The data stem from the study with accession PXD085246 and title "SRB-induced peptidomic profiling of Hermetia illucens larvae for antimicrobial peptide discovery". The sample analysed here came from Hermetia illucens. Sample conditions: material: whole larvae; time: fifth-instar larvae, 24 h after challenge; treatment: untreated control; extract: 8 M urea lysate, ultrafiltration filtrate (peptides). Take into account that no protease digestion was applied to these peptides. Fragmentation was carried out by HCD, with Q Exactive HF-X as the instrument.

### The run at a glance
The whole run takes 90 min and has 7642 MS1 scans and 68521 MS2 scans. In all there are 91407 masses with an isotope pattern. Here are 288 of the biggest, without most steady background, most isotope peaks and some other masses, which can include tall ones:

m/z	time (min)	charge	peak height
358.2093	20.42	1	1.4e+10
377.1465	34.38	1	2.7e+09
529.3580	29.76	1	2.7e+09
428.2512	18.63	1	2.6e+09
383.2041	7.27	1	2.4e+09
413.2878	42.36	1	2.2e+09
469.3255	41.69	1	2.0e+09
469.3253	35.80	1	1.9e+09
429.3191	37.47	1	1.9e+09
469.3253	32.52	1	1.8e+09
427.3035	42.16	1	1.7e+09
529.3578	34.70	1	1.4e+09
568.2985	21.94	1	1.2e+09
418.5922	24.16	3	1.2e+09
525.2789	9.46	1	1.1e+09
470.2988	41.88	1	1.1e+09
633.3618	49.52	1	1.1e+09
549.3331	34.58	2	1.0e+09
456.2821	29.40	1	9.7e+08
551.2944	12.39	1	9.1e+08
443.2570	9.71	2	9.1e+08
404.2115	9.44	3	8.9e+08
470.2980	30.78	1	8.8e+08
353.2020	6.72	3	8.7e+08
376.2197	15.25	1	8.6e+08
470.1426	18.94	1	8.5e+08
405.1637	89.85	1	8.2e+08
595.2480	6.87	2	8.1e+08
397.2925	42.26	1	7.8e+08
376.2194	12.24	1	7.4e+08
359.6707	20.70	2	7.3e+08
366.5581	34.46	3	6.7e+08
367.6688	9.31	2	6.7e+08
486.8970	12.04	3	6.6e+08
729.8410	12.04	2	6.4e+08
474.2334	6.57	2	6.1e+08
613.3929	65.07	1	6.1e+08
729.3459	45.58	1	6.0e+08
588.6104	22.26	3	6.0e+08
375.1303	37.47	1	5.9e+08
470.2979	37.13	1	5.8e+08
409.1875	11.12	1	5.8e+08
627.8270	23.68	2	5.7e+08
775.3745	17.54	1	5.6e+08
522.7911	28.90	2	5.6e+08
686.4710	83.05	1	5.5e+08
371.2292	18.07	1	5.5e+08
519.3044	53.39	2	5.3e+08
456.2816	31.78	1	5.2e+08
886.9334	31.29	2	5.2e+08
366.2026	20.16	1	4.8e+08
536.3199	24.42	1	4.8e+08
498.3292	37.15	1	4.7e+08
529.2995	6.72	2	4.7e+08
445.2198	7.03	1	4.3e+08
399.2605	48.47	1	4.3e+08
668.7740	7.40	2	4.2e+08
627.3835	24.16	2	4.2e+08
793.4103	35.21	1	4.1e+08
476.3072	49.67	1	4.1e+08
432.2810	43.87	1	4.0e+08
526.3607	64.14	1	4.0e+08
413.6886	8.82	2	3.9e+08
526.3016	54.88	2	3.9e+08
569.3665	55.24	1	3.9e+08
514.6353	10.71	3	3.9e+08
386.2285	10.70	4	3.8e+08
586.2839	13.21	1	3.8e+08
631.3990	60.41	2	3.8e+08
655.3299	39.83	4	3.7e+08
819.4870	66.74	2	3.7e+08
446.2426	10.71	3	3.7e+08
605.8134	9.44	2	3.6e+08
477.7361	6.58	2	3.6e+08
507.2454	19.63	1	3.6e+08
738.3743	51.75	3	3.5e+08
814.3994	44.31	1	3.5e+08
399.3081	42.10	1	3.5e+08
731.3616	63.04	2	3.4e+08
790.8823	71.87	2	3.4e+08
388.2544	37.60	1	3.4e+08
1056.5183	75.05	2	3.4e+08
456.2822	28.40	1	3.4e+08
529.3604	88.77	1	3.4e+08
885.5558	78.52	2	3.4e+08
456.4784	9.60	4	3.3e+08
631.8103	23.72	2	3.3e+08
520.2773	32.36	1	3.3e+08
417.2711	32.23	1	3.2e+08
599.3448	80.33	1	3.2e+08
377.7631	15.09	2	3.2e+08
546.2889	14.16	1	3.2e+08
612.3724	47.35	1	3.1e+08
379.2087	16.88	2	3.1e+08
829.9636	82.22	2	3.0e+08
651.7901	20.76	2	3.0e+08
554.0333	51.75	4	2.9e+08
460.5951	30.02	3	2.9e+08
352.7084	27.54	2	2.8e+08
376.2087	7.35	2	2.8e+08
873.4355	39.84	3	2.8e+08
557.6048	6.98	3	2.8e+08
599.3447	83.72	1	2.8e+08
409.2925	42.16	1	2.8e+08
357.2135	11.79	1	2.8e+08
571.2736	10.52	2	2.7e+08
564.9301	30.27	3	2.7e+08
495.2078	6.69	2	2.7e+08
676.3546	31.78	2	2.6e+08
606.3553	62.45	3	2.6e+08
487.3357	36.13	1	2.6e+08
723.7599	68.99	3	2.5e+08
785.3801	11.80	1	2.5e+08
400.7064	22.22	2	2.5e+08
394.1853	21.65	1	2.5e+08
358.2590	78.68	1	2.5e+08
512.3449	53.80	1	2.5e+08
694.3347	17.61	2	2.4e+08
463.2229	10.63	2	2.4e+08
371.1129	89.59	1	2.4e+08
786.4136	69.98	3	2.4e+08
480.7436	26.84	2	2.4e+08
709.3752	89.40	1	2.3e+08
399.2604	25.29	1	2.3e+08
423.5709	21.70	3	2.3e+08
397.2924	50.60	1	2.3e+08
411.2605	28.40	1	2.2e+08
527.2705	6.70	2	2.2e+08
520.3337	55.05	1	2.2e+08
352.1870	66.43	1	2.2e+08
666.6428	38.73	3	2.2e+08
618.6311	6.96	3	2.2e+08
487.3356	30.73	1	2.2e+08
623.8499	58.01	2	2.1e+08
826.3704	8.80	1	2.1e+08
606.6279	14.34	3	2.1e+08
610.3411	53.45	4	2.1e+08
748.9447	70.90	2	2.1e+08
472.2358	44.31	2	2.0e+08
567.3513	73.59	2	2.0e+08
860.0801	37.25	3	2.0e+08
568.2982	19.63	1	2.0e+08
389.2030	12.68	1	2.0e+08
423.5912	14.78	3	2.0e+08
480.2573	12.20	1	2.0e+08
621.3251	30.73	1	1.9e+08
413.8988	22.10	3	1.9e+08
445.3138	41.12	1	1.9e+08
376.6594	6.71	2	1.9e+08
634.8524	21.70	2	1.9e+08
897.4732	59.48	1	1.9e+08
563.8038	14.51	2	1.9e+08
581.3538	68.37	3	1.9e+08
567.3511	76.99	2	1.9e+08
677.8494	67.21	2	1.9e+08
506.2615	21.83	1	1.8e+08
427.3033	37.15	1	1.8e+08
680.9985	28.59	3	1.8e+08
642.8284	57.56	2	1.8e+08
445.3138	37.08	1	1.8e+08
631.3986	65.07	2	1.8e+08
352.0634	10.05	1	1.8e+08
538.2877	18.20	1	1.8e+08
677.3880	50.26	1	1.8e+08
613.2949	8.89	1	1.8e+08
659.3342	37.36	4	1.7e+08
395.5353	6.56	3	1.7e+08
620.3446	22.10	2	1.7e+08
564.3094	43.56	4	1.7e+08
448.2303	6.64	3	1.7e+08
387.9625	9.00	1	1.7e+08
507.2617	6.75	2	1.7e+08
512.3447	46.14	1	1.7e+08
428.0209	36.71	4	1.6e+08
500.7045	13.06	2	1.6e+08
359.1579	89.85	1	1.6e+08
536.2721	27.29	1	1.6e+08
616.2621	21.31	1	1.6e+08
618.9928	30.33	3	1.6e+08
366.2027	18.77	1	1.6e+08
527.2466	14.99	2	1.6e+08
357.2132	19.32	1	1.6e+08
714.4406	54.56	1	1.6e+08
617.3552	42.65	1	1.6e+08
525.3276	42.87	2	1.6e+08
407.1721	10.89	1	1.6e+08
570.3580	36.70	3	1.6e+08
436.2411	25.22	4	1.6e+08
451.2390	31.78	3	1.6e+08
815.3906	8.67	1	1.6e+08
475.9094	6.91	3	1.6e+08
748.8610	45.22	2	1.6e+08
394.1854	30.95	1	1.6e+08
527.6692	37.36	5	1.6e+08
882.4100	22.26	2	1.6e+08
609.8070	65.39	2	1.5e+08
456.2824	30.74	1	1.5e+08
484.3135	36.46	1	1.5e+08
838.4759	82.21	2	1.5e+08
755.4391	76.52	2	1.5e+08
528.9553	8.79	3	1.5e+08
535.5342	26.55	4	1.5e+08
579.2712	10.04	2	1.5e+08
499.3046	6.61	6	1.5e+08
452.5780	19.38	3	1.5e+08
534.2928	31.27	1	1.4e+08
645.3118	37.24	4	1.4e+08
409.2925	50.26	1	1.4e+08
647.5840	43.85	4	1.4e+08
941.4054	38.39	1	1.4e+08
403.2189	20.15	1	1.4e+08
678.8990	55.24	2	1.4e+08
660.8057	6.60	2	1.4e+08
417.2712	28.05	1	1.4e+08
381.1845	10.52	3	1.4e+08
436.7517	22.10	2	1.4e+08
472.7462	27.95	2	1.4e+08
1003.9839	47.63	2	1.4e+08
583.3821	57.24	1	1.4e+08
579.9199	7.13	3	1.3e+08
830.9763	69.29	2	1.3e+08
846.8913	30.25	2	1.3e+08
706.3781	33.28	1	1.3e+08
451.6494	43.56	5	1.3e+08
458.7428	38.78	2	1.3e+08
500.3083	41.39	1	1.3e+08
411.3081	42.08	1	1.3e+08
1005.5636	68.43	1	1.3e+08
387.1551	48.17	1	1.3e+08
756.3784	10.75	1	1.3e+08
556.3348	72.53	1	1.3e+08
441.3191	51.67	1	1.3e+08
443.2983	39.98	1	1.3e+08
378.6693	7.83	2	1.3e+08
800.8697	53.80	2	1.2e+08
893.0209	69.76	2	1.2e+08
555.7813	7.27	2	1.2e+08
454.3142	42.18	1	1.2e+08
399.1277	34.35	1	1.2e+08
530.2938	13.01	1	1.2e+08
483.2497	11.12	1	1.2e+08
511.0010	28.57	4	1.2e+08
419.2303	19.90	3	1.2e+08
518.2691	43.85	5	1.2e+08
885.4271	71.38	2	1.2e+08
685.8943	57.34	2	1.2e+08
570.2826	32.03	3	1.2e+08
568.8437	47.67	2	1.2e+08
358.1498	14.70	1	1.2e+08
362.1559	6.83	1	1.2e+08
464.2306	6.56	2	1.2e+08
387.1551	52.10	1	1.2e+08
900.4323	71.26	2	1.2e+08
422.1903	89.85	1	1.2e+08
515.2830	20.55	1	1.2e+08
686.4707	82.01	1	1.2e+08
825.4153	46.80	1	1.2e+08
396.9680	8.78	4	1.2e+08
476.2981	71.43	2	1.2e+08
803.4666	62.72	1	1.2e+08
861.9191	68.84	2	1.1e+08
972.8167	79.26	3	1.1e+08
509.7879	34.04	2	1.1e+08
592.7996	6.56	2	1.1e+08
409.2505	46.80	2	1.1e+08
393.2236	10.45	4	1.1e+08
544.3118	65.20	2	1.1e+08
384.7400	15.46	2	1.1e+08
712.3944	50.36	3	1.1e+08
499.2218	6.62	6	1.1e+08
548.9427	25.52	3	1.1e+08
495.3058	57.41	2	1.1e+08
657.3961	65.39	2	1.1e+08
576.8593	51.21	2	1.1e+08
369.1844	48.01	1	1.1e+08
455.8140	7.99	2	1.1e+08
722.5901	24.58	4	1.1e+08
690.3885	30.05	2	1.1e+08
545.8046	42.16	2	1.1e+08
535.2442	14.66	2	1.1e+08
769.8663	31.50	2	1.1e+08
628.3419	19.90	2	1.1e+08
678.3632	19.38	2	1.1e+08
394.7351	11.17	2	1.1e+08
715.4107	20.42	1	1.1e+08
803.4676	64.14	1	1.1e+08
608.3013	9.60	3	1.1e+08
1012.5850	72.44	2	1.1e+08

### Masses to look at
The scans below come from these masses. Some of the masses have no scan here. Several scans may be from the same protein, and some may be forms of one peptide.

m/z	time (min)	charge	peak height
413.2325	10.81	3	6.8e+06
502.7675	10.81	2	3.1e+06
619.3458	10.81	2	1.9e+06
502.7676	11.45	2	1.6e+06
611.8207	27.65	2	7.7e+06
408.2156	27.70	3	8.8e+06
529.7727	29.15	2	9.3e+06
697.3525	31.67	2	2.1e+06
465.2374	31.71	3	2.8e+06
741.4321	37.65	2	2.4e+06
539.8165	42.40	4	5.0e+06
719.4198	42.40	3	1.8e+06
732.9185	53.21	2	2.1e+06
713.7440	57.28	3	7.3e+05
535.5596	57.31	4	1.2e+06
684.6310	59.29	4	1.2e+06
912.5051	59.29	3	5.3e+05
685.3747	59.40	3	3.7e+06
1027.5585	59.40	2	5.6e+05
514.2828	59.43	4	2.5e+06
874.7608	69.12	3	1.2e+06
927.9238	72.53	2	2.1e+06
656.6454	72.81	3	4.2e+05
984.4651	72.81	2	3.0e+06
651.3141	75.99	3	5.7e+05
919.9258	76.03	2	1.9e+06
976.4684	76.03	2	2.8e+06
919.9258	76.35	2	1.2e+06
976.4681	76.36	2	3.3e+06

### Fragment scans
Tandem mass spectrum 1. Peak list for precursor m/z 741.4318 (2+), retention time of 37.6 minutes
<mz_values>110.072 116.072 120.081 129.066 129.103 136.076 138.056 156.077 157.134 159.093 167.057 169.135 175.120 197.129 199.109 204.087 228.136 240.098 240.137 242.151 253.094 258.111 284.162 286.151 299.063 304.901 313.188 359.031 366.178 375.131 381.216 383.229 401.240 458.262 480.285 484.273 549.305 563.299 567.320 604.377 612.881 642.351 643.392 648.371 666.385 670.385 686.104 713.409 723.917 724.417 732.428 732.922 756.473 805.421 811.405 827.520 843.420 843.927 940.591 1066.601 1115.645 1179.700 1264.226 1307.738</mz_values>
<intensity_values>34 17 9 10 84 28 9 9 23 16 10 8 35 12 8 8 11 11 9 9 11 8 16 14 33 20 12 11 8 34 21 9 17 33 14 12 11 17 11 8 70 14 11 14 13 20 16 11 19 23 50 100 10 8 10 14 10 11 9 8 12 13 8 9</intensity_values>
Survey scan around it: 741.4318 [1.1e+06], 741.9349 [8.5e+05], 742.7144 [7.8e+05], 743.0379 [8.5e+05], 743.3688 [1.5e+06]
Interpretation: QEQRLALQVIQR (0.99)
Fragment annotation: {"175.120": "y1", "240.098": "b2-H2O", "258.111": "b2", "286.151": "y2-NH3", "313.188": "internal ALQ", "484.273": "b8++", "604.377": "y10-NH3++", "612.881": "y10++", "643.392": "y5", "732.428": "prec-H2O++", "732.922": "prec-NH3++", "756.473": "y6", "827.520": "y7", "940.591": "y8", "1066.601": "b9", "1179.700": "b10", "1307.738": "b11"}

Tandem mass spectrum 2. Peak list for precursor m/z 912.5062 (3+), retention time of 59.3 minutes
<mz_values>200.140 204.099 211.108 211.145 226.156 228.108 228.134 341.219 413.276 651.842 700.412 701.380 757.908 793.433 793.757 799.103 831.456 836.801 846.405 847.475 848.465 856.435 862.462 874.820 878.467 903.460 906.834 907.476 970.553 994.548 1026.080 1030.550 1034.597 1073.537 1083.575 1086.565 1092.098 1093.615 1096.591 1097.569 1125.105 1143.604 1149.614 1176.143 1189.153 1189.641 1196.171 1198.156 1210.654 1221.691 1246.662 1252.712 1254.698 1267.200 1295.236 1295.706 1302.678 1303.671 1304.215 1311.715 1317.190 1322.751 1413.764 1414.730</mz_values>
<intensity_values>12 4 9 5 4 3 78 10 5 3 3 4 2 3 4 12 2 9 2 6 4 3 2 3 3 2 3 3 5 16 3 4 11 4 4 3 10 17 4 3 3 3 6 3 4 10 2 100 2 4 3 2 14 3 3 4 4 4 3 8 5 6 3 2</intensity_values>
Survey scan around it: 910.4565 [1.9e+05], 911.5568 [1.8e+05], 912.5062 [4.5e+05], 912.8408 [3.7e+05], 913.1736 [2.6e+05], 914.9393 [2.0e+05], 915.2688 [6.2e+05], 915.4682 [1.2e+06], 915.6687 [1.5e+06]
Interpretation: INLPDDQYRLGKTKVFFRAGVLGQ (0.99)
Fragment annotation: {"200.140": "a2", "204.099": "y2", "211.108": "b2-NH3", "211.145": "internal LP", "228.134": "b2", "341.219": "b3", "700.412": "y7", "757.908": "b13++", "799.103": "y21+++", "836.801": "y22+++", "847.475": "y8", "862.462": "b15-H2O++", "906.834": "prec-NH3+++", "970.553": "y17++", "994.548": "y9", "1026.080": "y18-NH3++", "1034.597": "y18++", "1083.575": "y19-NH3++", "1092.098": "y19++", "1093.615": "y10", "1096.591": "b18++", "1149.614": "y20++", "1189.153": "y21-H2O++", "1189.641": "y21-NH3++", "1198.156": "y21++", "1221.691": "y11", "1254.698": "y22++", "1295.236": "b23++", "1311.715": "y23++", "1322.751": "y12", "1413.764": "b12"}

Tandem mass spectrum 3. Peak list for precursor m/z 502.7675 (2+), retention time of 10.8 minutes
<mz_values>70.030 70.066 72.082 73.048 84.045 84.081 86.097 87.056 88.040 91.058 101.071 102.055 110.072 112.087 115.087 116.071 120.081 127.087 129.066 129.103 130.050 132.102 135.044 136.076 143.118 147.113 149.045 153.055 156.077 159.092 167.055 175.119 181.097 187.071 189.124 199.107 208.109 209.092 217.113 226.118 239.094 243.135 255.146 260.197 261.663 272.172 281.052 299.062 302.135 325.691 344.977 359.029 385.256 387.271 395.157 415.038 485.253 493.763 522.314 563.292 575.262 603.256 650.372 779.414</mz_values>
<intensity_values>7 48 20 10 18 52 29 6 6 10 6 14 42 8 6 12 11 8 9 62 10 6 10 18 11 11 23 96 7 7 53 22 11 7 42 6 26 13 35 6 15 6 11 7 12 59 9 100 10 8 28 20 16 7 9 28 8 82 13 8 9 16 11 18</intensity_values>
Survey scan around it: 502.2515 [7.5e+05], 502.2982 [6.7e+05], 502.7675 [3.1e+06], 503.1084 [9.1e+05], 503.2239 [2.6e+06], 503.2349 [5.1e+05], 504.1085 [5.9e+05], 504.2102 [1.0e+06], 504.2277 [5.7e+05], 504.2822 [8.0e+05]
Interpretation: QPEGAHLPR (0.99)
Fragment annotation: {"70.066": "immonium P", "84.045": "immonium E-H2O", "86.097": "immonium L/I", "101.071": "a1", "102.055": "immonium E", "110.072": "immonium H", "112.087": "immonium R-NH3", "175.119": "y1", "208.109": "b2-H2O", "209.092": "b2-NH3", "226.118": "b2", "255.146": "y2-NH3", "261.663": "y4++", "272.172": "y2", "302.135": "b6-NH3++", "325.691": "y6++", "385.256": "y3", "395.157": "b4-NH3", "493.763": "prec-H2O++", "522.314": "y4", "603.256": "b6-NH3", "650.372": "y6", "779.414": "y7"}

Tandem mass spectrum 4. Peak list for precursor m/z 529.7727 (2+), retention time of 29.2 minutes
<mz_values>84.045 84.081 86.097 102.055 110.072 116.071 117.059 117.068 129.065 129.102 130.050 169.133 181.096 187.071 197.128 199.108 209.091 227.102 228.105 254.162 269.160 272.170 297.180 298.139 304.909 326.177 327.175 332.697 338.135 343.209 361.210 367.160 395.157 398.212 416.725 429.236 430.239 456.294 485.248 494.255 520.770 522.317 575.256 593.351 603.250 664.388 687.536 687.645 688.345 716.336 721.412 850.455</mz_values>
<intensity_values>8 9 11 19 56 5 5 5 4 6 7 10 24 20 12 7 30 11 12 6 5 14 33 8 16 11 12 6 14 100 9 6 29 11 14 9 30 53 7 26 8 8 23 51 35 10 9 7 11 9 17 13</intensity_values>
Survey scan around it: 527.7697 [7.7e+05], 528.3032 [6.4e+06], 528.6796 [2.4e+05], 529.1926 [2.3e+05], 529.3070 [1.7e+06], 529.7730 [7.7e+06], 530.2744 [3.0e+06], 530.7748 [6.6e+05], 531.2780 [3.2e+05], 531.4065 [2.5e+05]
Interpretation: [Gln->pyro-Glu]-QPEGAHLPRA (0.99)
Fragment annotation: {"84.045": "a1", "86.097": "immonium L/I", "102.055": "immonium E", "110.072": "immonium H", "129.065": "internal GA", "181.096": "a2", "187.071": "internal EG", "199.108": "internal PE-CO", "209.091": "b2", "227.102": "internal PE", "254.162": "internal PR", "297.180": "y5++", "332.697": "y6++", "338.135": "b3", "343.209": "y3", "361.210": "y7++", "367.160": "a4", "395.157": "b4", "416.725": "y8-H2O++", "456.294": "y4", "485.248": "b9++", "520.770": "prec-H2O++", "575.256": "a6", "593.351": "y5", "603.250": "b6", "664.388": "y6", "688.345": "a7", "716.336": "b7", "721.412": "y7", "850.455": "y8"}

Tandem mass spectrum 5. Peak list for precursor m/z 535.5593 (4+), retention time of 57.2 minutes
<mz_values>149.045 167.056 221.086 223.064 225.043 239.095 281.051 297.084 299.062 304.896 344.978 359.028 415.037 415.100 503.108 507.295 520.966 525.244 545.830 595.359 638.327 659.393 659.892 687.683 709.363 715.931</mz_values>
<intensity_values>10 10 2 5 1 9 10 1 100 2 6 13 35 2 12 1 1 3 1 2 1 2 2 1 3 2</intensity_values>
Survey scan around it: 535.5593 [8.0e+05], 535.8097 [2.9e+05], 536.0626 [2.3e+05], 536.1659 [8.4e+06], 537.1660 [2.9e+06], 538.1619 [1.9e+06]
Interpretation: [Gln->pyro-Glu]-QEQRLALQVIQRNLRKY (0.90)
Fragment annotation: {"520.966": "b13+++", "525.244": "b4", "545.830": "y8++", "595.359": "y9++", "638.327": "b5", "659.393": "y10++", "659.892": "y10++ M+1", "709.363": "b6", "715.931": "y11++"}

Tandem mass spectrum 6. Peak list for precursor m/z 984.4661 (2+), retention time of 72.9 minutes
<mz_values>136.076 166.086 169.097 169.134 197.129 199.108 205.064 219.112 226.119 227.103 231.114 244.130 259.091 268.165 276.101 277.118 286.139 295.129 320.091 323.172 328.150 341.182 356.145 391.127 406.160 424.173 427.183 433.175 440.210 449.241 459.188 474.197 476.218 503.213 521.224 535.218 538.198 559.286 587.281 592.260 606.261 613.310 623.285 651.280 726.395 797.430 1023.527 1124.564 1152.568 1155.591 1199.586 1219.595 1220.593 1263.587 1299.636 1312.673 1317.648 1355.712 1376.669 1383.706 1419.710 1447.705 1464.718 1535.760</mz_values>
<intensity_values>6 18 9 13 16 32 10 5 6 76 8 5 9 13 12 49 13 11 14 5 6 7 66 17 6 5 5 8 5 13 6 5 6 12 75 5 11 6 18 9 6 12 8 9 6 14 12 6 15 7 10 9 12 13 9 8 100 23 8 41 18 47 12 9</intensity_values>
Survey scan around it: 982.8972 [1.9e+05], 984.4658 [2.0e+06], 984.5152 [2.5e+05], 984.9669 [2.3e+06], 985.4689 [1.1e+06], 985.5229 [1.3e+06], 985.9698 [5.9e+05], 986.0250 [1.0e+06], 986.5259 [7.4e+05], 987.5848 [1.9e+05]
Interpretation: LDGM[Oxidation]AFPPRFDLAPEEF (0.99)
Fragment annotation: {"166.086": "y1", "169.097": "internal AP", "199.108": "internal PE-CO", "205.064": "internal GM[Oxidation]", "219.112": "internal AF", "227.103": "internal PE", "259.091": "internal EE", "276.101": "internal GM[Oxidation]A", "277.118": "y2-H2O", "286.139": "b3", "295.129": "y2", "320.091": "internal DGM[Oxidation]", "356.145": "internal PEE", "391.127": "internal DGM[Oxidation]A", "406.160": "y3-H2O", "424.173": "y3", "427.183": "internal APEE", "433.175": "b4", "503.213": "y4-H2O", "521.224": "y4", "587.281": "b6-CH4SO", "592.260": "y5", "613.310": "internal PPRFD", "623.285": "b11-H2O++", "651.280": "b6", "726.395": "internal PPRFDL", "1199.586": "b11-CH4SO", "1220.593": "y10", "1263.587": "b11", "1299.636": "y11-H2O", "1312.673": "b12-CH4SO", "1317.648": "y11", "1376.669": "b12", "1383.706": "b13-CH4SO", "1419.710": "a13", "1447.705": "b13", "1464.718": "y12", "1535.760": "y13"}

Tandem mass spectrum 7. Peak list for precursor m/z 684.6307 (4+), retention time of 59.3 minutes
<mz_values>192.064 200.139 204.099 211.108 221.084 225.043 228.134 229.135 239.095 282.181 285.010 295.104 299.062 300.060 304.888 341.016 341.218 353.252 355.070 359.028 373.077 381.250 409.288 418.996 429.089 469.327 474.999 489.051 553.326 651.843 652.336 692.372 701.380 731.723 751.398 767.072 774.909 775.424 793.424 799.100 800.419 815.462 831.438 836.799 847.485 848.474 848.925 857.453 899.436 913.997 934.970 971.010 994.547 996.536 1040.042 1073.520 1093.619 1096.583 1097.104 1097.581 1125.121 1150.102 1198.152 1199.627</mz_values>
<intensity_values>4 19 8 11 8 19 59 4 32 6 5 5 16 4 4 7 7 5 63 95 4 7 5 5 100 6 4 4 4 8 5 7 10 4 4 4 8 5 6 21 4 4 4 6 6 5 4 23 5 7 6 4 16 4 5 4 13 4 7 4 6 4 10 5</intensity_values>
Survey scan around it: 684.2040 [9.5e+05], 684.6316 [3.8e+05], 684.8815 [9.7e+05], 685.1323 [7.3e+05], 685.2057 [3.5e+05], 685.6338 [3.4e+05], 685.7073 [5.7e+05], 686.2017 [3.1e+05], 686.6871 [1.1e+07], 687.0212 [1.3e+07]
The same neutral mass as scan 2, at another charge and at about the same time. Shared peaks include that scan's b3, y2, y8, y9, y10, y21++, y21+++ and y22+++.
Interpretation: INLPDDQYRLGKTKVFFRAGVLGQ (0.90)
Fragment annotation: {"200.139": "a2", "204.099": "y2", "211.108": "b2-NH3", "228.134": "b2", "229.135": "b2 M+1", "341.218": "b3", "799.100": "y21+++", "836.799": "y22+++", "847.485": "y8", "994.547": "y9", "1093.619": "y10", "1198.152": "y21++"}

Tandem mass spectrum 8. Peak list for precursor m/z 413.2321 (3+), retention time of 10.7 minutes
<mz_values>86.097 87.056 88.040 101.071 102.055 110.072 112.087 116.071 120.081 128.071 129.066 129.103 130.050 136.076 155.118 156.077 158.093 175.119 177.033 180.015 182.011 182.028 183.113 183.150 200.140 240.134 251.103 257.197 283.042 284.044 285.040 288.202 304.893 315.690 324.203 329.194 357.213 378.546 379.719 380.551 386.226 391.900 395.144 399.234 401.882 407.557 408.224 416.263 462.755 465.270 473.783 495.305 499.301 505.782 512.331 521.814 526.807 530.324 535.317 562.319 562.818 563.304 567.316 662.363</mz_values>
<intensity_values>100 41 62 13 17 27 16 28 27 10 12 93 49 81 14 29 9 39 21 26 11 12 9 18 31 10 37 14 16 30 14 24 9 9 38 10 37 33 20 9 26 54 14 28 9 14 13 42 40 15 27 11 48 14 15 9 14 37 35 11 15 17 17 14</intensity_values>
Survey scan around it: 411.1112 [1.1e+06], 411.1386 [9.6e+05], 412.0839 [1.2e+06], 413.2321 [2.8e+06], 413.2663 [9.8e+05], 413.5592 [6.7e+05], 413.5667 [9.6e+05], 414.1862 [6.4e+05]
Interpretation: NLRKYM[Oxidation]QLR (0.99)
Fragment annotation: {"86.097": "immonium L/I", "87.056": "a1", "101.071": "immonium Q", "112.087": "immonium R-NH3", "136.076": "immonium Y", "158.093": "y1-NH3", "175.119": "y1", "200.140": "a2", "288.202": "y2", "329.194": "b5-H2O++", "391.900": "prec-CH4SO+++", "399.234": "y3-NH3", "407.557": "prec-NH3+++", "416.263": "y3", "473.783": "y7-CH4SO++", "495.305": "b4-NH3", "499.301": "y4-CH4SO", "505.782": "y7++", "512.331": "b4", "530.324": "y8-CH4SO++", "562.319": "y8++", "563.304": "y4", "662.363": "y5-CH4SO"}

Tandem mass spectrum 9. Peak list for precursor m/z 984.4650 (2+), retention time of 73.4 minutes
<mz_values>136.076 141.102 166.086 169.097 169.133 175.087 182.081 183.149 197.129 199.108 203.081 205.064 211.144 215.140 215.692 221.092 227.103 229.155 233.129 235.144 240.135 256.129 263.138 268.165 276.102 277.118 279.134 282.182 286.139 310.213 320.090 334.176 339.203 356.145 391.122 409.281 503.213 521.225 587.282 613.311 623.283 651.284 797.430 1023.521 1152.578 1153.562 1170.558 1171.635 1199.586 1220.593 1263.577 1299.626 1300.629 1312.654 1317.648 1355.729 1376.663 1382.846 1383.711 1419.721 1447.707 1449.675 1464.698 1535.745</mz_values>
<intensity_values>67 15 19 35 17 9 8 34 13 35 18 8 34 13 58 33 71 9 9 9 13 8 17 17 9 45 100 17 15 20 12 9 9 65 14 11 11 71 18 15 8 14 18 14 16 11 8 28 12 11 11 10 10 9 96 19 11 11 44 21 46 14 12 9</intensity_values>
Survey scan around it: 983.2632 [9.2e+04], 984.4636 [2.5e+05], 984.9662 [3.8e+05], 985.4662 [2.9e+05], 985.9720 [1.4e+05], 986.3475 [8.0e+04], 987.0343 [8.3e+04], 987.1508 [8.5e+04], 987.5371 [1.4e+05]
The same precursor as scan 6. The peaks in common include scan 6's b12, b13, y1, y4, y10, y11, y12 and y13.
Interpretation: LDGM[Oxidation]AFPPRFDLAPEEF (0.99)
Fragment annotation: {"166.086": "y1", "276.102": "internal GM[Oxidation]A", "277.118": "y2-H2O", "282.182": "internal LAP", "286.139": "b3", "320.090": "internal DGM[Oxidation]", "356.145": "internal PEE", "503.213": "y4-H2O", "521.225": "y4", "587.282": "b6-CH4SO", "613.311": "internal PPRFD", "623.283": "b11-H2O++", "651.284": "b6", "1199.586": "b11-CH4SO", "1220.593": "y10", "1263.577": "b11", "1299.626": "y11-H2O", "1300.629": "y11-NH3", "1317.648": "y11", "1376.663": "b12", "1383.711": "b13-CH4SO", "1447.707": "b13", "1464.698": "y12", "1535.745": "y13"}

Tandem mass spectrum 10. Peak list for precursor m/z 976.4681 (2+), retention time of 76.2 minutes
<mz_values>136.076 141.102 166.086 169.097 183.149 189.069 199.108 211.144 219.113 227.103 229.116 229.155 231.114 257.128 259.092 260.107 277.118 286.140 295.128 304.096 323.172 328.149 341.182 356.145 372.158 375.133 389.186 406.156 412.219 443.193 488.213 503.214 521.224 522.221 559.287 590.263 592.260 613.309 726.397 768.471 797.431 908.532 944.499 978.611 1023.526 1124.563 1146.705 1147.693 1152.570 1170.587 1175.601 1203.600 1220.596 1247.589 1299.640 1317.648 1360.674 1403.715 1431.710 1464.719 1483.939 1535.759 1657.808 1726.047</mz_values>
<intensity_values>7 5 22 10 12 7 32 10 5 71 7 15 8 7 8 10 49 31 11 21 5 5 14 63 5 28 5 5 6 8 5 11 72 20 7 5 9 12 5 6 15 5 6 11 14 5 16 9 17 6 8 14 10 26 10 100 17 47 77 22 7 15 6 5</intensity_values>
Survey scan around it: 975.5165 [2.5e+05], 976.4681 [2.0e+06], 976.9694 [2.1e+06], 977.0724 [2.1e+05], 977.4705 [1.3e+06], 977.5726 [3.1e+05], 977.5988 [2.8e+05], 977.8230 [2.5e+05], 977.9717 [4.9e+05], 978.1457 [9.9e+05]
Against scan 9, the neutral mass is about 15.99 Da lighter. Shared peaks include that scan's b3, y1, y4, y10, y11, y12 and y13. Moved by the same mass: scan 9's b11 to 1247.589, b12 to 1360.674, b13 to 1431.710.
Interpretation: LDGMAFPPRFDLAPEEF (0.99)
Fragment annotation: {"141.102": "internal AP-CO", "166.086": "y1", "169.097": "internal AP", "189.069": "internal GM", "199.108": "internal PE-CO", "219.113": "internal AF", "227.103": "internal PE", "229.116": "b2", "259.092": "internal EE", "260.107": "internal GMA", "277.118": "y2-H2O", "286.140": "b3", "295.128": "y2", "304.096": "internal DGM", "356.145": "internal PEE", "375.133": "internal DGMA", "488.213": "b5", "503.214": "y4-H2O", "521.224": "y4", "592.260": "y5", "613.309": "internal PPRFD", "726.397": "internal PPRFDL", "1220.596": "y10", "1247.589": "b11", "1299.640": "y11-H2O", "1317.648": "y11", "1360.674": "b12", "1403.715": "a13", "1431.710": "b13", "1464.719": "y12", "1535.759": "y13", "1657.808": "b15"}

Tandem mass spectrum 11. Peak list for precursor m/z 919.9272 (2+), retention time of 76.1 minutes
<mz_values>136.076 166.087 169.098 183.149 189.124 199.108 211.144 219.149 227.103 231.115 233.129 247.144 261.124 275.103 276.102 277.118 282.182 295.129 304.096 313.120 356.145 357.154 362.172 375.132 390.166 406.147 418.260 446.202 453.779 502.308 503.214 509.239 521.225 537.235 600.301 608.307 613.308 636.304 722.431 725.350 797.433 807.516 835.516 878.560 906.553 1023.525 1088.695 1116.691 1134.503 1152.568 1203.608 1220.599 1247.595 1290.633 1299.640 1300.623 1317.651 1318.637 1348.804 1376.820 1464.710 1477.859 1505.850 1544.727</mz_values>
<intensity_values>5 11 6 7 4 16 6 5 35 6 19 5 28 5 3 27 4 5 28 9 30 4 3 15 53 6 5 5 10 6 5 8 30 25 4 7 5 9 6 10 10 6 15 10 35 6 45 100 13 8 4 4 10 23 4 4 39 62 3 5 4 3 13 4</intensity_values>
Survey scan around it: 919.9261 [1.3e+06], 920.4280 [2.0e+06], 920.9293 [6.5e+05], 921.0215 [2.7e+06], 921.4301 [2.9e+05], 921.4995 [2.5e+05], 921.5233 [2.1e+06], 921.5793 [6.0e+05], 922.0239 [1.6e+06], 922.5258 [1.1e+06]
Relative to scan 10, this peptide measures about 113.08 Da lighter. The peaks in common include that scan's y1, y2, y4, y10, y11 and y12. Moved by the same mass: that scan's b5 to 375.132 (b4 here), b11 to 1134.503 (b10 here), b12 to 1247.595 (b11 here), b13 to 1318.637 (b12 here), b15 to 1544.727 (b14 here).
Interpretation: DGMAFPPRFDLAPEEF (0.99)
Fragment annotation: {"166.087": "y1", "276.102": "a3", "277.118": "y2-H2O", "282.182": "internal LAP", "295.129": "y2", "304.096": "b3", "356.145": "internal PEE", "375.132": "b4", "503.214": "y4-H2O", "521.225": "y4", "613.308": "internal PPRFD", "1134.503": "b10", "1220.599": "y10", "1247.595": "b11", "1290.633": "a12", "1299.640": "y11-H2O", "1300.623": "b12-H2O", "1317.651": "y11", "1318.637": "b12", "1464.710": "y12", "1544.727": "b14"}

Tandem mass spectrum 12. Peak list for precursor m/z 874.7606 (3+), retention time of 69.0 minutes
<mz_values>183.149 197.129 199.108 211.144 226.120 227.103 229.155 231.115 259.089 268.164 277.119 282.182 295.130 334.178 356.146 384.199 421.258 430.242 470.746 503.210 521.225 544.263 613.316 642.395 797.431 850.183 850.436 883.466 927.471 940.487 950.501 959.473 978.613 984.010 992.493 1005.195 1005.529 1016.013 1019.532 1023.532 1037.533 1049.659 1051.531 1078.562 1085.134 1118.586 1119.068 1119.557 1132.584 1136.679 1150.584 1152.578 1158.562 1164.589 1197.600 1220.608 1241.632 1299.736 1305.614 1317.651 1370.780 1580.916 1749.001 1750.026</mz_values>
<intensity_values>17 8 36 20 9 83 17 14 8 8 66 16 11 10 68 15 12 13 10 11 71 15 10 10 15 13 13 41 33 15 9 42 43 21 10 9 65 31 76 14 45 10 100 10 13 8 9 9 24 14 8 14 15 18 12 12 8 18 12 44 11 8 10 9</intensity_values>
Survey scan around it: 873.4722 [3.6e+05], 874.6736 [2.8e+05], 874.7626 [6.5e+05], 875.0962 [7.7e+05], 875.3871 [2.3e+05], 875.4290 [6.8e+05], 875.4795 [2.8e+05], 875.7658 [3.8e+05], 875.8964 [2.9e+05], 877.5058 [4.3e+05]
Against scan 6, this peptide measures about 654.34 Da heavier. Recurring here: that scan's y2, y4, y10 and y11. Moved by the same mass: scan 6's b3 to 940.487 (b9 here).
Interpretation: SSVRPQLDGM[Oxidation]AFPPRFDLAPEEF (0.99)
Fragment annotation: {"277.119": "y2-H2O", "282.182": "internal LAP", "295.130": "y2", "356.146": "internal PEE", "430.242": "b4", "470.746": "b9++", "503.210": "y4-H2O", "521.225": "y4", "544.263": "b10++", "883.466": "b8", "940.487": "b9", "959.473": "b17++", "1016.013": "b18++", "1051.531": "b19++", "1158.562": "b11", "1164.589": "b21++", "1220.608": "y10", "1241.632": "b12-CH4SO", "1317.651": "y11"}

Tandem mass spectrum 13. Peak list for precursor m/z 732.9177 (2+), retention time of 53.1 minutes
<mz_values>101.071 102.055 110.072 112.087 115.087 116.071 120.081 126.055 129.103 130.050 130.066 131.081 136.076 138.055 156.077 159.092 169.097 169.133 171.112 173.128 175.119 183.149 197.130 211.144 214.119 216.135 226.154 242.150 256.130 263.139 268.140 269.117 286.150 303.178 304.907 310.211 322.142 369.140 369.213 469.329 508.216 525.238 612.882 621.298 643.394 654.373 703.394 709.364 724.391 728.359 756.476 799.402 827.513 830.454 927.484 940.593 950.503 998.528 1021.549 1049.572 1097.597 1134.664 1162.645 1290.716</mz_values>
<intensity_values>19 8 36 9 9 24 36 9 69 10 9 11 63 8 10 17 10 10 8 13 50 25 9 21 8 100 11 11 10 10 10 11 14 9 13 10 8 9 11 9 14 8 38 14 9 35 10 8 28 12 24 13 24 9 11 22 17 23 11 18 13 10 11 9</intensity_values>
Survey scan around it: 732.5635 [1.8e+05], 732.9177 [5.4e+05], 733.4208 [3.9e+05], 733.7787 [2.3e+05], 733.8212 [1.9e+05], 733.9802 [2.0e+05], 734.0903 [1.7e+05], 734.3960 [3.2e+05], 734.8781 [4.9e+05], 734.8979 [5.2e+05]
Compared with scan 1, this peptide measures about 17.03 Da lighter. Shared peaks include that scan's y1, y5, y6, y7, y8 and y10++. Shifted by that mass: scan 1's b9 to 1049.572, b11 to 1290.716.
Interpretation: [Gln->pyro-Glu]-QEQRLALQVIQR (0.99)
Fragment annotation: {"101.071": "immonium Q", "102.055": "immonium E", "112.087": "immonium R-NH3", "175.119": "y1", "286.150": "y2-NH3", "303.178": "y2", "369.140": "b3", "508.216": "b4-NH3", "525.238": "b4", "612.882": "y10++", "621.298": "b5-NH3", "643.394": "y5", "709.364": "b6", "756.476": "y6", "827.513": "y7", "940.593": "y8", "950.503": "b8", "1049.572": "b9", "1134.664": "a10", "1162.645": "b10", "1290.716": "b11"}

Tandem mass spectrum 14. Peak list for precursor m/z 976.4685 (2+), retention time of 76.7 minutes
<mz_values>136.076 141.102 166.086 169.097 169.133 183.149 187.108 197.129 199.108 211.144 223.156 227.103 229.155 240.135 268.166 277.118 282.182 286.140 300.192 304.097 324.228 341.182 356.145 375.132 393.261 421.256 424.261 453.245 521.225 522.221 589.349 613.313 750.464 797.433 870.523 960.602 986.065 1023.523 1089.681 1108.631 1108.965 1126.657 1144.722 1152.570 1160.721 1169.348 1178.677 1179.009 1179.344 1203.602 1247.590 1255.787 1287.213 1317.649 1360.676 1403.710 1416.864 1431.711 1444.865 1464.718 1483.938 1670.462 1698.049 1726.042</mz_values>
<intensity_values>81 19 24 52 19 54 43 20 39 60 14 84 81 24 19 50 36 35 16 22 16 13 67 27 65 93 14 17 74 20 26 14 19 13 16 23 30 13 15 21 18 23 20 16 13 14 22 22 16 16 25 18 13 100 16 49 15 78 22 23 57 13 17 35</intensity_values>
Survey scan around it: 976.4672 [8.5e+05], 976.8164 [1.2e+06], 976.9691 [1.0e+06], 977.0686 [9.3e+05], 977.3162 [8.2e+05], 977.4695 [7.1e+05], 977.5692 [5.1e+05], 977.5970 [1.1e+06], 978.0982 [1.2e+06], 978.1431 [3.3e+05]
The same precursor as scan 10. Recurring here: that scan's b3, b11, b12, b13, y1, y4, y11 and y12.
Interpretation: LDGMAFPPRFDLAPEEF (0.90)
Fragment annotation: {"166.086": "y1", "277.118": "y2-H2O", "282.182": "internal LAP", "286.140": "b3", "304.097": "internal DGM", "356.145": "internal PEE", "375.132": "internal DGMA", "521.225": "y4", "613.313": "internal PPRFD", "1247.590": "b11", "1317.649": "y11", "1360.676": "b12", "1403.710": "a13", "1431.711": "b13", "1464.718": "y12"}

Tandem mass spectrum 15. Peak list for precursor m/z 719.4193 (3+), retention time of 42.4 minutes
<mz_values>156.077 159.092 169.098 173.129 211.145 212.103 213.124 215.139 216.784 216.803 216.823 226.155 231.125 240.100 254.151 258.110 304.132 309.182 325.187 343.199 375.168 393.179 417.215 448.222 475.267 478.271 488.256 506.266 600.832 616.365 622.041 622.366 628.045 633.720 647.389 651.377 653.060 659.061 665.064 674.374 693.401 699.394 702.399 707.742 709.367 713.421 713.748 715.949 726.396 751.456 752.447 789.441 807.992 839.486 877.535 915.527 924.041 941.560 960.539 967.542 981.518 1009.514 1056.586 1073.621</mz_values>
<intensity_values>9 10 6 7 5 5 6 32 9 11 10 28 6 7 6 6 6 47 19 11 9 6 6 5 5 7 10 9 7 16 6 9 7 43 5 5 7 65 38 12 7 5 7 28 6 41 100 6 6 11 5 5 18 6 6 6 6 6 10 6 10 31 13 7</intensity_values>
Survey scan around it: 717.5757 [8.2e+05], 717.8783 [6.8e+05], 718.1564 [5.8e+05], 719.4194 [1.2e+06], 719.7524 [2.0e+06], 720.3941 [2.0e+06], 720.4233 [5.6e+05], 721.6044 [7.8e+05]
Interpretation: QEQRLALQVIQRNLRKY (0.99)
Fragment annotation: {"240.100": "b2-H2O", "258.110": "b2", "475.267": "b8-H2O++", "633.720": "y15+++", "693.401": "y5", "709.367": "b6-NH3", "713.421": "prec-H2O+++", "713.748": "prec-NH3+++", "715.949": "y11++", "726.396": "b6", "751.456": "y12++", "789.441": "b13++", "807.992": "y13++", "839.486": "b7", "877.535": "y14-NH3++", "915.527": "b15-NH3++", "924.041": "b15++", "941.560": "y15-NH3++", "960.539": "y7-NH3", "967.542": "b8", "1073.621": "y8-NH3"}

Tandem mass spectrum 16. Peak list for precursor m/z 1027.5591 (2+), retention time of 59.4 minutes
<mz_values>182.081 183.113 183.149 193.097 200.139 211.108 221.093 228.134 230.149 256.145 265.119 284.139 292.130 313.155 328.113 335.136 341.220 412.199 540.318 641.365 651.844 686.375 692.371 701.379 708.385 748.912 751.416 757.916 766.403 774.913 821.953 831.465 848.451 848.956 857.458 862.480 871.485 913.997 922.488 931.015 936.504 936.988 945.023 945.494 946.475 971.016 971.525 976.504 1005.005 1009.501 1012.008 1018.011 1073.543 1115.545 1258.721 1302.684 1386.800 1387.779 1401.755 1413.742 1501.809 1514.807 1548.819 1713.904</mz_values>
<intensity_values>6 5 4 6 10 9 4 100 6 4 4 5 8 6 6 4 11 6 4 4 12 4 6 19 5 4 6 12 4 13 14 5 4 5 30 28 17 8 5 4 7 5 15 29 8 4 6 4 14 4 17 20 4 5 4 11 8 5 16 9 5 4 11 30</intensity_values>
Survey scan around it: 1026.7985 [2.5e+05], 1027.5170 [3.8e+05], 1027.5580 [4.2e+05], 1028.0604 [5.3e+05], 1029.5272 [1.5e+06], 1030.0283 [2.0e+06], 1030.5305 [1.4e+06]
Against scan 7, this peptide measures about 681.39 Da lighter. The peaks in common include scan 7's b2 and b3. Moved by the same mass, divided by the ion's charge: that scan's y9 to 313.155 (y2 here), y21++ to 857.458 (y14++ here).
Interpretation: INLPDDQYRLGKTKVFF (0.99)
Fragment annotation: {"200.139": "a2", "211.108": "b2-NH3", "228.134": "b2", "230.149": "internal KT", "292.130": "internal QY", "313.155": "y2", "328.113": "internal PDD", "341.220": "b3", "540.318": "y4", "641.365": "y5", "751.416": "y12++", "757.916": "b13++", "821.953": "b14++", "848.451": "y14-H2O++", "848.956": "y14-H2O++ M+1", "857.458": "y14++", "862.480": "b15-H2O++", "871.485": "b15++", "913.997": "y15++", "936.504": "b16-NH3++", "945.023": "b16++", "971.016": "y16++", "971.525": "y16++ M+1", "1115.545": "b9", "1258.721": "y10", "1386.800": "y11", "1413.742": "b12", "1501.809": "y12", "1514.807": "b13", "1713.904": "y14"}

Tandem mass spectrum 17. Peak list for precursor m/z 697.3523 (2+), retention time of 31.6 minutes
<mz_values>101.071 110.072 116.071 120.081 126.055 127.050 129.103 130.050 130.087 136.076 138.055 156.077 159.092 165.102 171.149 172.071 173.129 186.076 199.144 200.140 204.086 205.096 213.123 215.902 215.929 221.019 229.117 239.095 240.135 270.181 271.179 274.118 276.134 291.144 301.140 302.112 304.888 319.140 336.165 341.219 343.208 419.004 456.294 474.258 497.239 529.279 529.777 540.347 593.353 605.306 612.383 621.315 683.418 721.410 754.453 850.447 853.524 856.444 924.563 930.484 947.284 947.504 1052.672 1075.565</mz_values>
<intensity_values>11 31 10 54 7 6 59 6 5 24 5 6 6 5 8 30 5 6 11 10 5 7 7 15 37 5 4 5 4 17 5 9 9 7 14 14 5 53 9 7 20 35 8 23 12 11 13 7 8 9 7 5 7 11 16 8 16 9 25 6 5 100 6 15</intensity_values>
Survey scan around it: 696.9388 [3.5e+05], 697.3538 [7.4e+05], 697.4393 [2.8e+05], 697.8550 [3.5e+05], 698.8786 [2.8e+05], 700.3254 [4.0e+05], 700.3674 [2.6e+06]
Against scan 4, this peptide measures about 335.16 Da heavier. Shared peaks include scan 4's y3, y4, y5, y7 and y8.
Interpretation: NGFQPEGAHLPRA (0.99)
Fragment annotation: {"101.071": "immonium Q", "110.072": "immonium H", "120.081": "immonium F", "172.071": "b2", "205.096": "internal GF", "276.134": "internal FQ", "291.144": "a3", "302.112": "b3-NH3", "319.140": "b3", "343.208": "y3", "456.294": "y4", "474.258": "y9++", "529.279": "y10-H2O++", "529.777": "y10-NH3++", "593.353": "y5", "605.306": "internal PEGAHL", "721.410": "y7", "850.447": "y8", "930.484": "y9-NH3", "947.504": "y9", "1075.565": "y10"}

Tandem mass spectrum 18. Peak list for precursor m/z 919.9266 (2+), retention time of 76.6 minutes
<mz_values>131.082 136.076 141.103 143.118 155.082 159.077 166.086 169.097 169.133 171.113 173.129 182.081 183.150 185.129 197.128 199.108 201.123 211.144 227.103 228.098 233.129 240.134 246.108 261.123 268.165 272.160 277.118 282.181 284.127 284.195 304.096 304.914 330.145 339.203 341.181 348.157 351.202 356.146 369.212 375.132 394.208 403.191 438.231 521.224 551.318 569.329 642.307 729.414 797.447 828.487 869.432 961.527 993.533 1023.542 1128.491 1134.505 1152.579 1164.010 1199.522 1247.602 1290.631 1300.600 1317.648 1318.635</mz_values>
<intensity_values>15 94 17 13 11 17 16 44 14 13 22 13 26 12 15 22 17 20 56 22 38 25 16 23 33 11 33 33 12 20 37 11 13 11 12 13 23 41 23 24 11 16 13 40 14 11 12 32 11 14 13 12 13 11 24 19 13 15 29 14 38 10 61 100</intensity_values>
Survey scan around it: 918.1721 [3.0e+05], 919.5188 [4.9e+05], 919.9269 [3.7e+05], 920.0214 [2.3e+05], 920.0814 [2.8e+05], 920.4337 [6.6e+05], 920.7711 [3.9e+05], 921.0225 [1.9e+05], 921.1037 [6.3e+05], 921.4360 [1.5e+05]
Same precursor as scan 11. The peaks in common include scan 11's b3, b4, b10, b12, y1, y4 and y11.
Interpretation: DGMAFPPRFDLAPEEF (0.90)
Fragment annotation: {"166.086": "y1", "277.118": "y2-H2O", "282.181": "internal LAP", "304.096": "b3", "356.146": "internal PEE", "375.132": "b4", "521.224": "y4", "1134.505": "b10", "1290.631": "a12", "1317.648": "y11", "1318.635": "b12"}

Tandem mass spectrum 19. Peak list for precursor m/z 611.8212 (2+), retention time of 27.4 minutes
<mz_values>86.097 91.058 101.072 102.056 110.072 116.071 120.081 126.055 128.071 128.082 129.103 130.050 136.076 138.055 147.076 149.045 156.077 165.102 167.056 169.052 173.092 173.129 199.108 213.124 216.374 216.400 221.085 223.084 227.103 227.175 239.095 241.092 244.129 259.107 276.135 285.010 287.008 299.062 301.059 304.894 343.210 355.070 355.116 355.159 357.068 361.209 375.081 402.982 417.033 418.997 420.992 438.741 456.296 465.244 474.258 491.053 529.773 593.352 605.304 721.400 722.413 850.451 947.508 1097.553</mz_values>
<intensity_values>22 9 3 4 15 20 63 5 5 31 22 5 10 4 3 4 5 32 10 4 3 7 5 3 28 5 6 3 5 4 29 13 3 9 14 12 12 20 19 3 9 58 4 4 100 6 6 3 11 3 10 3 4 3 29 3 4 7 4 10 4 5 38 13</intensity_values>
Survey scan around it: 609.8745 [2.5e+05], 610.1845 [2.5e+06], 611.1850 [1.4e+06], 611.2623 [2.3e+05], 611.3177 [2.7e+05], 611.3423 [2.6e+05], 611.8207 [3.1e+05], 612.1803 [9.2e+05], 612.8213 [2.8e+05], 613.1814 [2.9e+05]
Compared with scan 17, this peptide measures about 171.06 Da lighter. The peaks in common include that scan's y3, y4, y5, y8, y9 and y9++.
Interpretation: FQPEGAHLPRA (0.98)
Fragment annotation: {"86.097": "immonium L/I", "101.072": "immonium Q", "102.056": "immonium E", "110.072": "immonium H", "120.081": "immonium F", "259.107": "b2-NH3", "276.135": "b2", "343.210": "y3", "355.159": "internal QPE", "361.209": "y7++", "456.296": "y4", "474.258": "y9++", "529.773": "y10-NH3++", "593.352": "y5", "605.304": "internal PEGAHL", "850.451": "y8", "947.508": "y9"}

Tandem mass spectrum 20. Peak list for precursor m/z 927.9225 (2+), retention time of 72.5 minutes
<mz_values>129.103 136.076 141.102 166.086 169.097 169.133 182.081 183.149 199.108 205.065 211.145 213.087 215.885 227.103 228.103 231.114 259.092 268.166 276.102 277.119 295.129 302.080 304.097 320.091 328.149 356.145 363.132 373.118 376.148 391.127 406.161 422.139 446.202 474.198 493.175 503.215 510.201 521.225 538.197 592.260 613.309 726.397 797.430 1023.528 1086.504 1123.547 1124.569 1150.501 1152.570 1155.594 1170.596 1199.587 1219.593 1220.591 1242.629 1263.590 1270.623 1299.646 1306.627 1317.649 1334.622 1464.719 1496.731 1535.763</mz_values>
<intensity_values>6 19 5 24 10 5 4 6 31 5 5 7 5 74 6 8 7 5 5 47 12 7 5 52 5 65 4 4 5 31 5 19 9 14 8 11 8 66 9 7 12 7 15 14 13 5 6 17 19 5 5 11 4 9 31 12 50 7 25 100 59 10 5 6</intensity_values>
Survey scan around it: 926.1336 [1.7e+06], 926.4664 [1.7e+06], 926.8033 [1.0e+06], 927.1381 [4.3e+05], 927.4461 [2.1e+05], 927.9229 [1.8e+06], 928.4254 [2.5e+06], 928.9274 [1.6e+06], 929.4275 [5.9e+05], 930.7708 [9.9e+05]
Compared with scan 11, the neutral mass is about 15.99 Da heavier. Shared peaks include scan 11's y1, y2, y4, y10, y11 and y12. Shifted by that mass: that scan's b3 to 320.091, b4 to 391.127, b10 to 1150.501, b11 to 1263.590, b12 to 1334.622.
Interpretation: DGM[Oxidation]AFPPRFDLAPEEF (0.99)
Fragment annotation: {"141.102": "internal AP-CO", "166.086": "y1", "169.097": "internal AP", "199.108": "internal PE-CO", "205.065": "internal GM[Oxidation]", "227.103": "internal PE", "259.092": "internal EE", "276.102": "internal GM[Oxidation]A", "277.119": "y2-H2O", "295.129": "y2", "302.080": "b3-H2O", "320.091": "b3", "356.145": "internal PEE", "363.132": "a4", "373.118": "b4-H2O", "391.127": "b4", "406.161": "y3-H2O", "474.198": "b5-CH4SO", "503.215": "y4-H2O", "510.201": "a5", "521.225": "y4", "538.197": "b5", "592.260": "y5", "613.309": "internal PPRFD", "726.397": "internal PPRFDL", "1086.504": "b10-CH4SO", "1123.547": "y9", "1150.501": "b10", "1199.587": "b11-CH4SO", "1220.591": "y10", "1263.590": "b11", "1270.623": "b12-CH4SO", "1299.646": "y11-H2O", "1306.627": "a12", "1317.649": "y11", "1334.622": "b12", "1464.719": "y12", "1535.763": "y13"}

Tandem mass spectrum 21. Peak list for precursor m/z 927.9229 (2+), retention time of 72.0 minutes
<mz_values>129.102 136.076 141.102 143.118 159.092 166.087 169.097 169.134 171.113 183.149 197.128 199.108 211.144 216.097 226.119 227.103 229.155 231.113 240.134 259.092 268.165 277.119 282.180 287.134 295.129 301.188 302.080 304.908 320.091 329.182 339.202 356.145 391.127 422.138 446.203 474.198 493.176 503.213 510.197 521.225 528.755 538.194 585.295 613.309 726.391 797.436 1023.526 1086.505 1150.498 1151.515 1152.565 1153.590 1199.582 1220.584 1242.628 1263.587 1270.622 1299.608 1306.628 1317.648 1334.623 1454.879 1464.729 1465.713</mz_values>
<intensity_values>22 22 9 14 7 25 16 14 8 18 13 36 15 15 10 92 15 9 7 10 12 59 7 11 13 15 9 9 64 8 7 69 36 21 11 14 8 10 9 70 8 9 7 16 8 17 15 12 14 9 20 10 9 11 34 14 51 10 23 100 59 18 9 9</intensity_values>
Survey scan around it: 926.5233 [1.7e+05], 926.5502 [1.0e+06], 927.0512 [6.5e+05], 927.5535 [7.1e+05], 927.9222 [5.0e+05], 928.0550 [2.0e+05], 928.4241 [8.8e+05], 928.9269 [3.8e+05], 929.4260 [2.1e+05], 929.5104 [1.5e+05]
Same precursor as scan 20. Recurring here: scan 20's b11, b12, y1, y2, y4, y10, y11 and y12.
Interpretation: DGM[Oxidation]AFPPRFDLAPEEF (0.99)
Fragment annotation: {"166.087": "y1", "277.119": "y2-H2O", "282.180": "internal LAP", "295.129": "y2", "302.080": "b3-H2O", "320.091": "b3", "356.145": "internal PEE", "391.127": "b4", "474.198": "b5-CH4SO", "503.213": "y4-H2O", "521.225": "y4", "538.194": "b5", "613.309": "internal PPRFD", "726.391": "internal PPRFDL", "1086.505": "b10-CH4SO", "1150.498": "b10", "1199.582": "b11-CH4SO", "1220.584": "y10", "1263.587": "b11", "1270.622": "b12-CH4SO", "1306.628": "a12", "1317.648": "y11", "1334.623": "b12", "1464.729": "y12"}

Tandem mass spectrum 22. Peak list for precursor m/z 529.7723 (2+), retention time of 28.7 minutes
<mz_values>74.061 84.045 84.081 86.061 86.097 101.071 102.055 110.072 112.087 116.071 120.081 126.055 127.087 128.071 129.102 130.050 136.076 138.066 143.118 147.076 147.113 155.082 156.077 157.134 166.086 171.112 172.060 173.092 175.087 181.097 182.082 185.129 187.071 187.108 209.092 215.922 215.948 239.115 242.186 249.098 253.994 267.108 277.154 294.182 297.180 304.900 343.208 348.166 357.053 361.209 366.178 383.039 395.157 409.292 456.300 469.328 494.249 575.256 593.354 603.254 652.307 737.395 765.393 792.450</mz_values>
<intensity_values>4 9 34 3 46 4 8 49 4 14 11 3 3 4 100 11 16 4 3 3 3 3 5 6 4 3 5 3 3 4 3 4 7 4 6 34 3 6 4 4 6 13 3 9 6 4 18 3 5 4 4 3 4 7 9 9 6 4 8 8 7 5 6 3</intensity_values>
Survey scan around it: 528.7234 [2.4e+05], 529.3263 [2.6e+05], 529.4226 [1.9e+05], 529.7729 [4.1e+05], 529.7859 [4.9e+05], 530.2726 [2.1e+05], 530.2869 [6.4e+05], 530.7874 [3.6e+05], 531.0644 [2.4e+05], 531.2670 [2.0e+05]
Same precursor as scan 4. Recurring here: that scan's b2, b4, b6, y3, y4, y5, y5++ and y7++.
Interpretation: [Gln->pyro-Glu]-QPEGAHLPRA (0.99)
Fragment annotation: {"84.045": "a1", "86.097": "immonium L/I", "101.071": "immonium Q", "102.055": "immonium E", "110.072": "immonium H", "112.087": "immonium R-NH3", "181.097": "a2", "209.092": "b2", "297.180": "y5++", "343.208": "y3", "361.209": "y7++", "395.157": "b4", "456.300": "y4", "575.256": "a6", "593.354": "y5", "603.254": "b6"}

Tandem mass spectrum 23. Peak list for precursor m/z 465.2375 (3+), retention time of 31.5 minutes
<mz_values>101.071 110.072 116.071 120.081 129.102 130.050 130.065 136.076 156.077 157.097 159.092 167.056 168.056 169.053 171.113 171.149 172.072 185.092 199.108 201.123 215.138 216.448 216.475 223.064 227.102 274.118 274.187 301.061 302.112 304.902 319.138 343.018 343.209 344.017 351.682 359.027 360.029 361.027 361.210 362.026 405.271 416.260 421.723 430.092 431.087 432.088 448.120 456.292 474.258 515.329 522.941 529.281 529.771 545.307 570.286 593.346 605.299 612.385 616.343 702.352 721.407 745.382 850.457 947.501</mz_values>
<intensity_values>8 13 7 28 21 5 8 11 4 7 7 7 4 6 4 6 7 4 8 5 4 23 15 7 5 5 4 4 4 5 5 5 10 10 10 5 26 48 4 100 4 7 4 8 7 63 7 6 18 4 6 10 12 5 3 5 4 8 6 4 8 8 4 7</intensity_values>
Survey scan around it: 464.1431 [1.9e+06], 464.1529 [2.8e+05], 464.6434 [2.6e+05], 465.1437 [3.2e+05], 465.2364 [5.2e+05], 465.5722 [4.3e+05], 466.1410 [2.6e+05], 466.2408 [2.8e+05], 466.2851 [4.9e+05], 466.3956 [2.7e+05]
The same neutral mass as scan 17, at another charge and at about the same time. The peaks in common include scan 17's b3, y3, y4, y5, y7, y8, y9 and y9++.
Interpretation: NGFQPEGAHLPRA (0.99)
Fragment annotation: {"101.071": "immonium Q", "110.072": "immonium H", "120.081": "immonium F", "172.072": "b2", "302.112": "b3-NH3", "319.138": "b3", "343.209": "y3", "361.210": "y7++", "456.292": "y4", "474.258": "y9++", "529.281": "y10-H2O++", "529.771": "y10-NH3++", "593.346": "y5", "721.407": "y7", "850.457": "y8", "947.501": "y9"}

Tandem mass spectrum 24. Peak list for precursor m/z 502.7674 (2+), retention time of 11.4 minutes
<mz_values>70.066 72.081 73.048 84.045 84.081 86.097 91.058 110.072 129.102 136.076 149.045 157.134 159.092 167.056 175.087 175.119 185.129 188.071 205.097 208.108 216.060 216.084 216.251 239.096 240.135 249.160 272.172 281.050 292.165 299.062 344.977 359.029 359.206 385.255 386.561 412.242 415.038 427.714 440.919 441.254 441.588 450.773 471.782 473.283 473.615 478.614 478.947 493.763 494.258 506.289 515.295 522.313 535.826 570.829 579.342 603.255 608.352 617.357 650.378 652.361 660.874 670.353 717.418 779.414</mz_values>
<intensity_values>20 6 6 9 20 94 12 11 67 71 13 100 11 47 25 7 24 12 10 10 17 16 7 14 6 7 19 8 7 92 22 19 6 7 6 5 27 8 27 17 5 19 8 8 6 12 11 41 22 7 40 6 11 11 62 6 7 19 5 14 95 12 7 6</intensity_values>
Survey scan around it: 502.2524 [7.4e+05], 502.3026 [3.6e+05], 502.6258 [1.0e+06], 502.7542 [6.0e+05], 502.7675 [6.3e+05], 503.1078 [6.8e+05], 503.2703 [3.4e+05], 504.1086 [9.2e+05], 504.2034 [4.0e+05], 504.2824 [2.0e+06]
Same precursor as scan 3. Shared peaks include that scan's y1, y2, y3, y4, y6 and y7.
Interpretation: QPEGAHLPR (0.98)
Fragment annotation: {"70.066": "immonium P", "84.045": "immonium E-H2O", "86.097": "immonium L/I", "110.072": "immonium H", "175.119": "y1", "208.108": "b2-H2O", "272.172": "y2", "385.255": "y3", "493.763": "prec-H2O++", "494.258": "prec-NH3++", "522.313": "y4", "603.255": "b6-NH3", "650.378": "y6", "779.414": "y7"}

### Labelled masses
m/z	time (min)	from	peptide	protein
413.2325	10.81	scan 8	NLRKYM[Oxidation]QLR	Myosin motor domain-containing protein (A0A7R8YU89)
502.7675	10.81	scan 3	QPEGAHLPR	Uncharacterized protein (A0A7R8ULQ6)
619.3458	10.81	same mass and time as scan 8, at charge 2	NLRKYM[Oxidation]QLR	Myosin motor domain-containing protein (A0A7R8YU89)
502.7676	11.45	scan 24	QPEGAHLPR	Uncharacterized protein (A0A7R8ULQ6)
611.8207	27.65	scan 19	FQPEGAHLPRA	Uncharacterized protein (A0A7R8ULQ6)
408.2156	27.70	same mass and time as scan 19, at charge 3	FQPEGAHLPRA	Uncharacterized protein (A0A7R8ULQ6)
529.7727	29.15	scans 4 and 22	[Gln->pyro-Glu]-QPEGAHLPRA	Uncharacterized protein (A0A7R8ULQ6)
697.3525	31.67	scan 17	NGFQPEGAHLPRA	Uncharacterized protein (A0A7R8ULQ6)
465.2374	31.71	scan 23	NGFQPEGAHLPRA	Uncharacterized protein (A0A7R8ULQ6)
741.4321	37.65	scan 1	QEQRLALQVIQR	Myosin motor domain-containing protein (A0A7R8YU89)
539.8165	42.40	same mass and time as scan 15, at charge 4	QEQRLALQVIQRNLRKY	Myosin motor domain-containing protein (A0A7R8YU89)
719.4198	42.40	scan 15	QEQRLALQVIQRNLRKY	Myosin motor domain-containing protein (A0A7R8YU89)
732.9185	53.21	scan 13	[Gln->pyro-Glu]-QEQRLALQVIQR	Myosin motor domain-containing protein (A0A7R8YU89)
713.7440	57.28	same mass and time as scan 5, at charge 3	[Gln->pyro-Glu]-QEQRLALQVIQRNLRKY	Myosin motor domain-containing protein (A0A7R8YU89)
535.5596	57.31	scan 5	[Gln->pyro-Glu]-QEQRLALQVIQRNLRKY	Myosin motor domain-containing protein (A0A7R8YU89)
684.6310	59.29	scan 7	INLPDDQYRLGKTKVFFRAGVLGQ	Myosin motor domain-containing protein (A0A7R8YU89)
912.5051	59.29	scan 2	INLPDDQYRLGKTKVFFRAGVLGQ	Myosin motor domain-containing protein (A0A7R8YU89)
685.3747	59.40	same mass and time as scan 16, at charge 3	INLPDDQYRLGKTKVFF	Myosin motor domain-containing protein (A0A7R8YU89)
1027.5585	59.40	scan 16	INLPDDQYRLGKTKVFF	Myosin motor domain-containing protein (A0A7R8YU89)
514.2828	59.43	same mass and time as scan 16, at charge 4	INLPDDQYRLGKTKVFF	Myosin motor domain-containing protein (A0A7R8YU89)
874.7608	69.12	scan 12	SSVRPQLDGM[Oxidation]AFPPRFDLAPEEF	Myosin motor domain-containing protein (A0A7R8YU89)
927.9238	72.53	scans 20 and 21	DGM[Oxidation]AFPPRFDLAPEEF	Myosin motor domain-containing protein (A0A7R8YU89)
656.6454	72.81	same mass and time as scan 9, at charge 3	LDGM[Oxidation]AFPPRFDLAPEEF	Myosin motor domain-containing protein (A0A7R8YU89)
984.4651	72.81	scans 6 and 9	LDGM[Oxidation]AFPPRFDLAPEEF	Myosin motor domain-containing protein (A0A7R8YU89)
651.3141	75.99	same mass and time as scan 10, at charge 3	LDGMAFPPRFDLAPEEF	Myosin motor domain-containing protein (A0A7R8YU89)
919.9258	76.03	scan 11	DGMAFPPRFDLAPEEF	Myosin motor domain-containing protein (A0A7R8YU89)
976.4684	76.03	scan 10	LDGMAFPPRFDLAPEEF	Myosin motor domain-containing protein (A0A7R8YU89)
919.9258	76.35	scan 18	DGMAFPPRFDLAPEEF	Myosin motor domain-containing protein (A0A7R8YU89)
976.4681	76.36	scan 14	LDGMAFPPRFDLAPEEF	Myosin motor domain-containing protein (A0A7R8YU89)

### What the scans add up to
- Scans 1, 2, 5, 6, 7, 8, 9, 10, 11, 12, 13, 14, 15, 16, 18, 20 and 21: 8 peptides of Myosin motor domain-containing protein (HERILL_LOCUS8711, A0A7R8YU89). These scans cover residues 52-75, 108-128 and 1270-1292 of its 1292 residues.
- Scans 3, 4, 17, 19, 22, 23 and 24: 4 peptides of Uncharacterized protein (HERILL_LOCUS6153, A0A7R8ULQ6). These scans cover residues 93-105 of its 105 residues.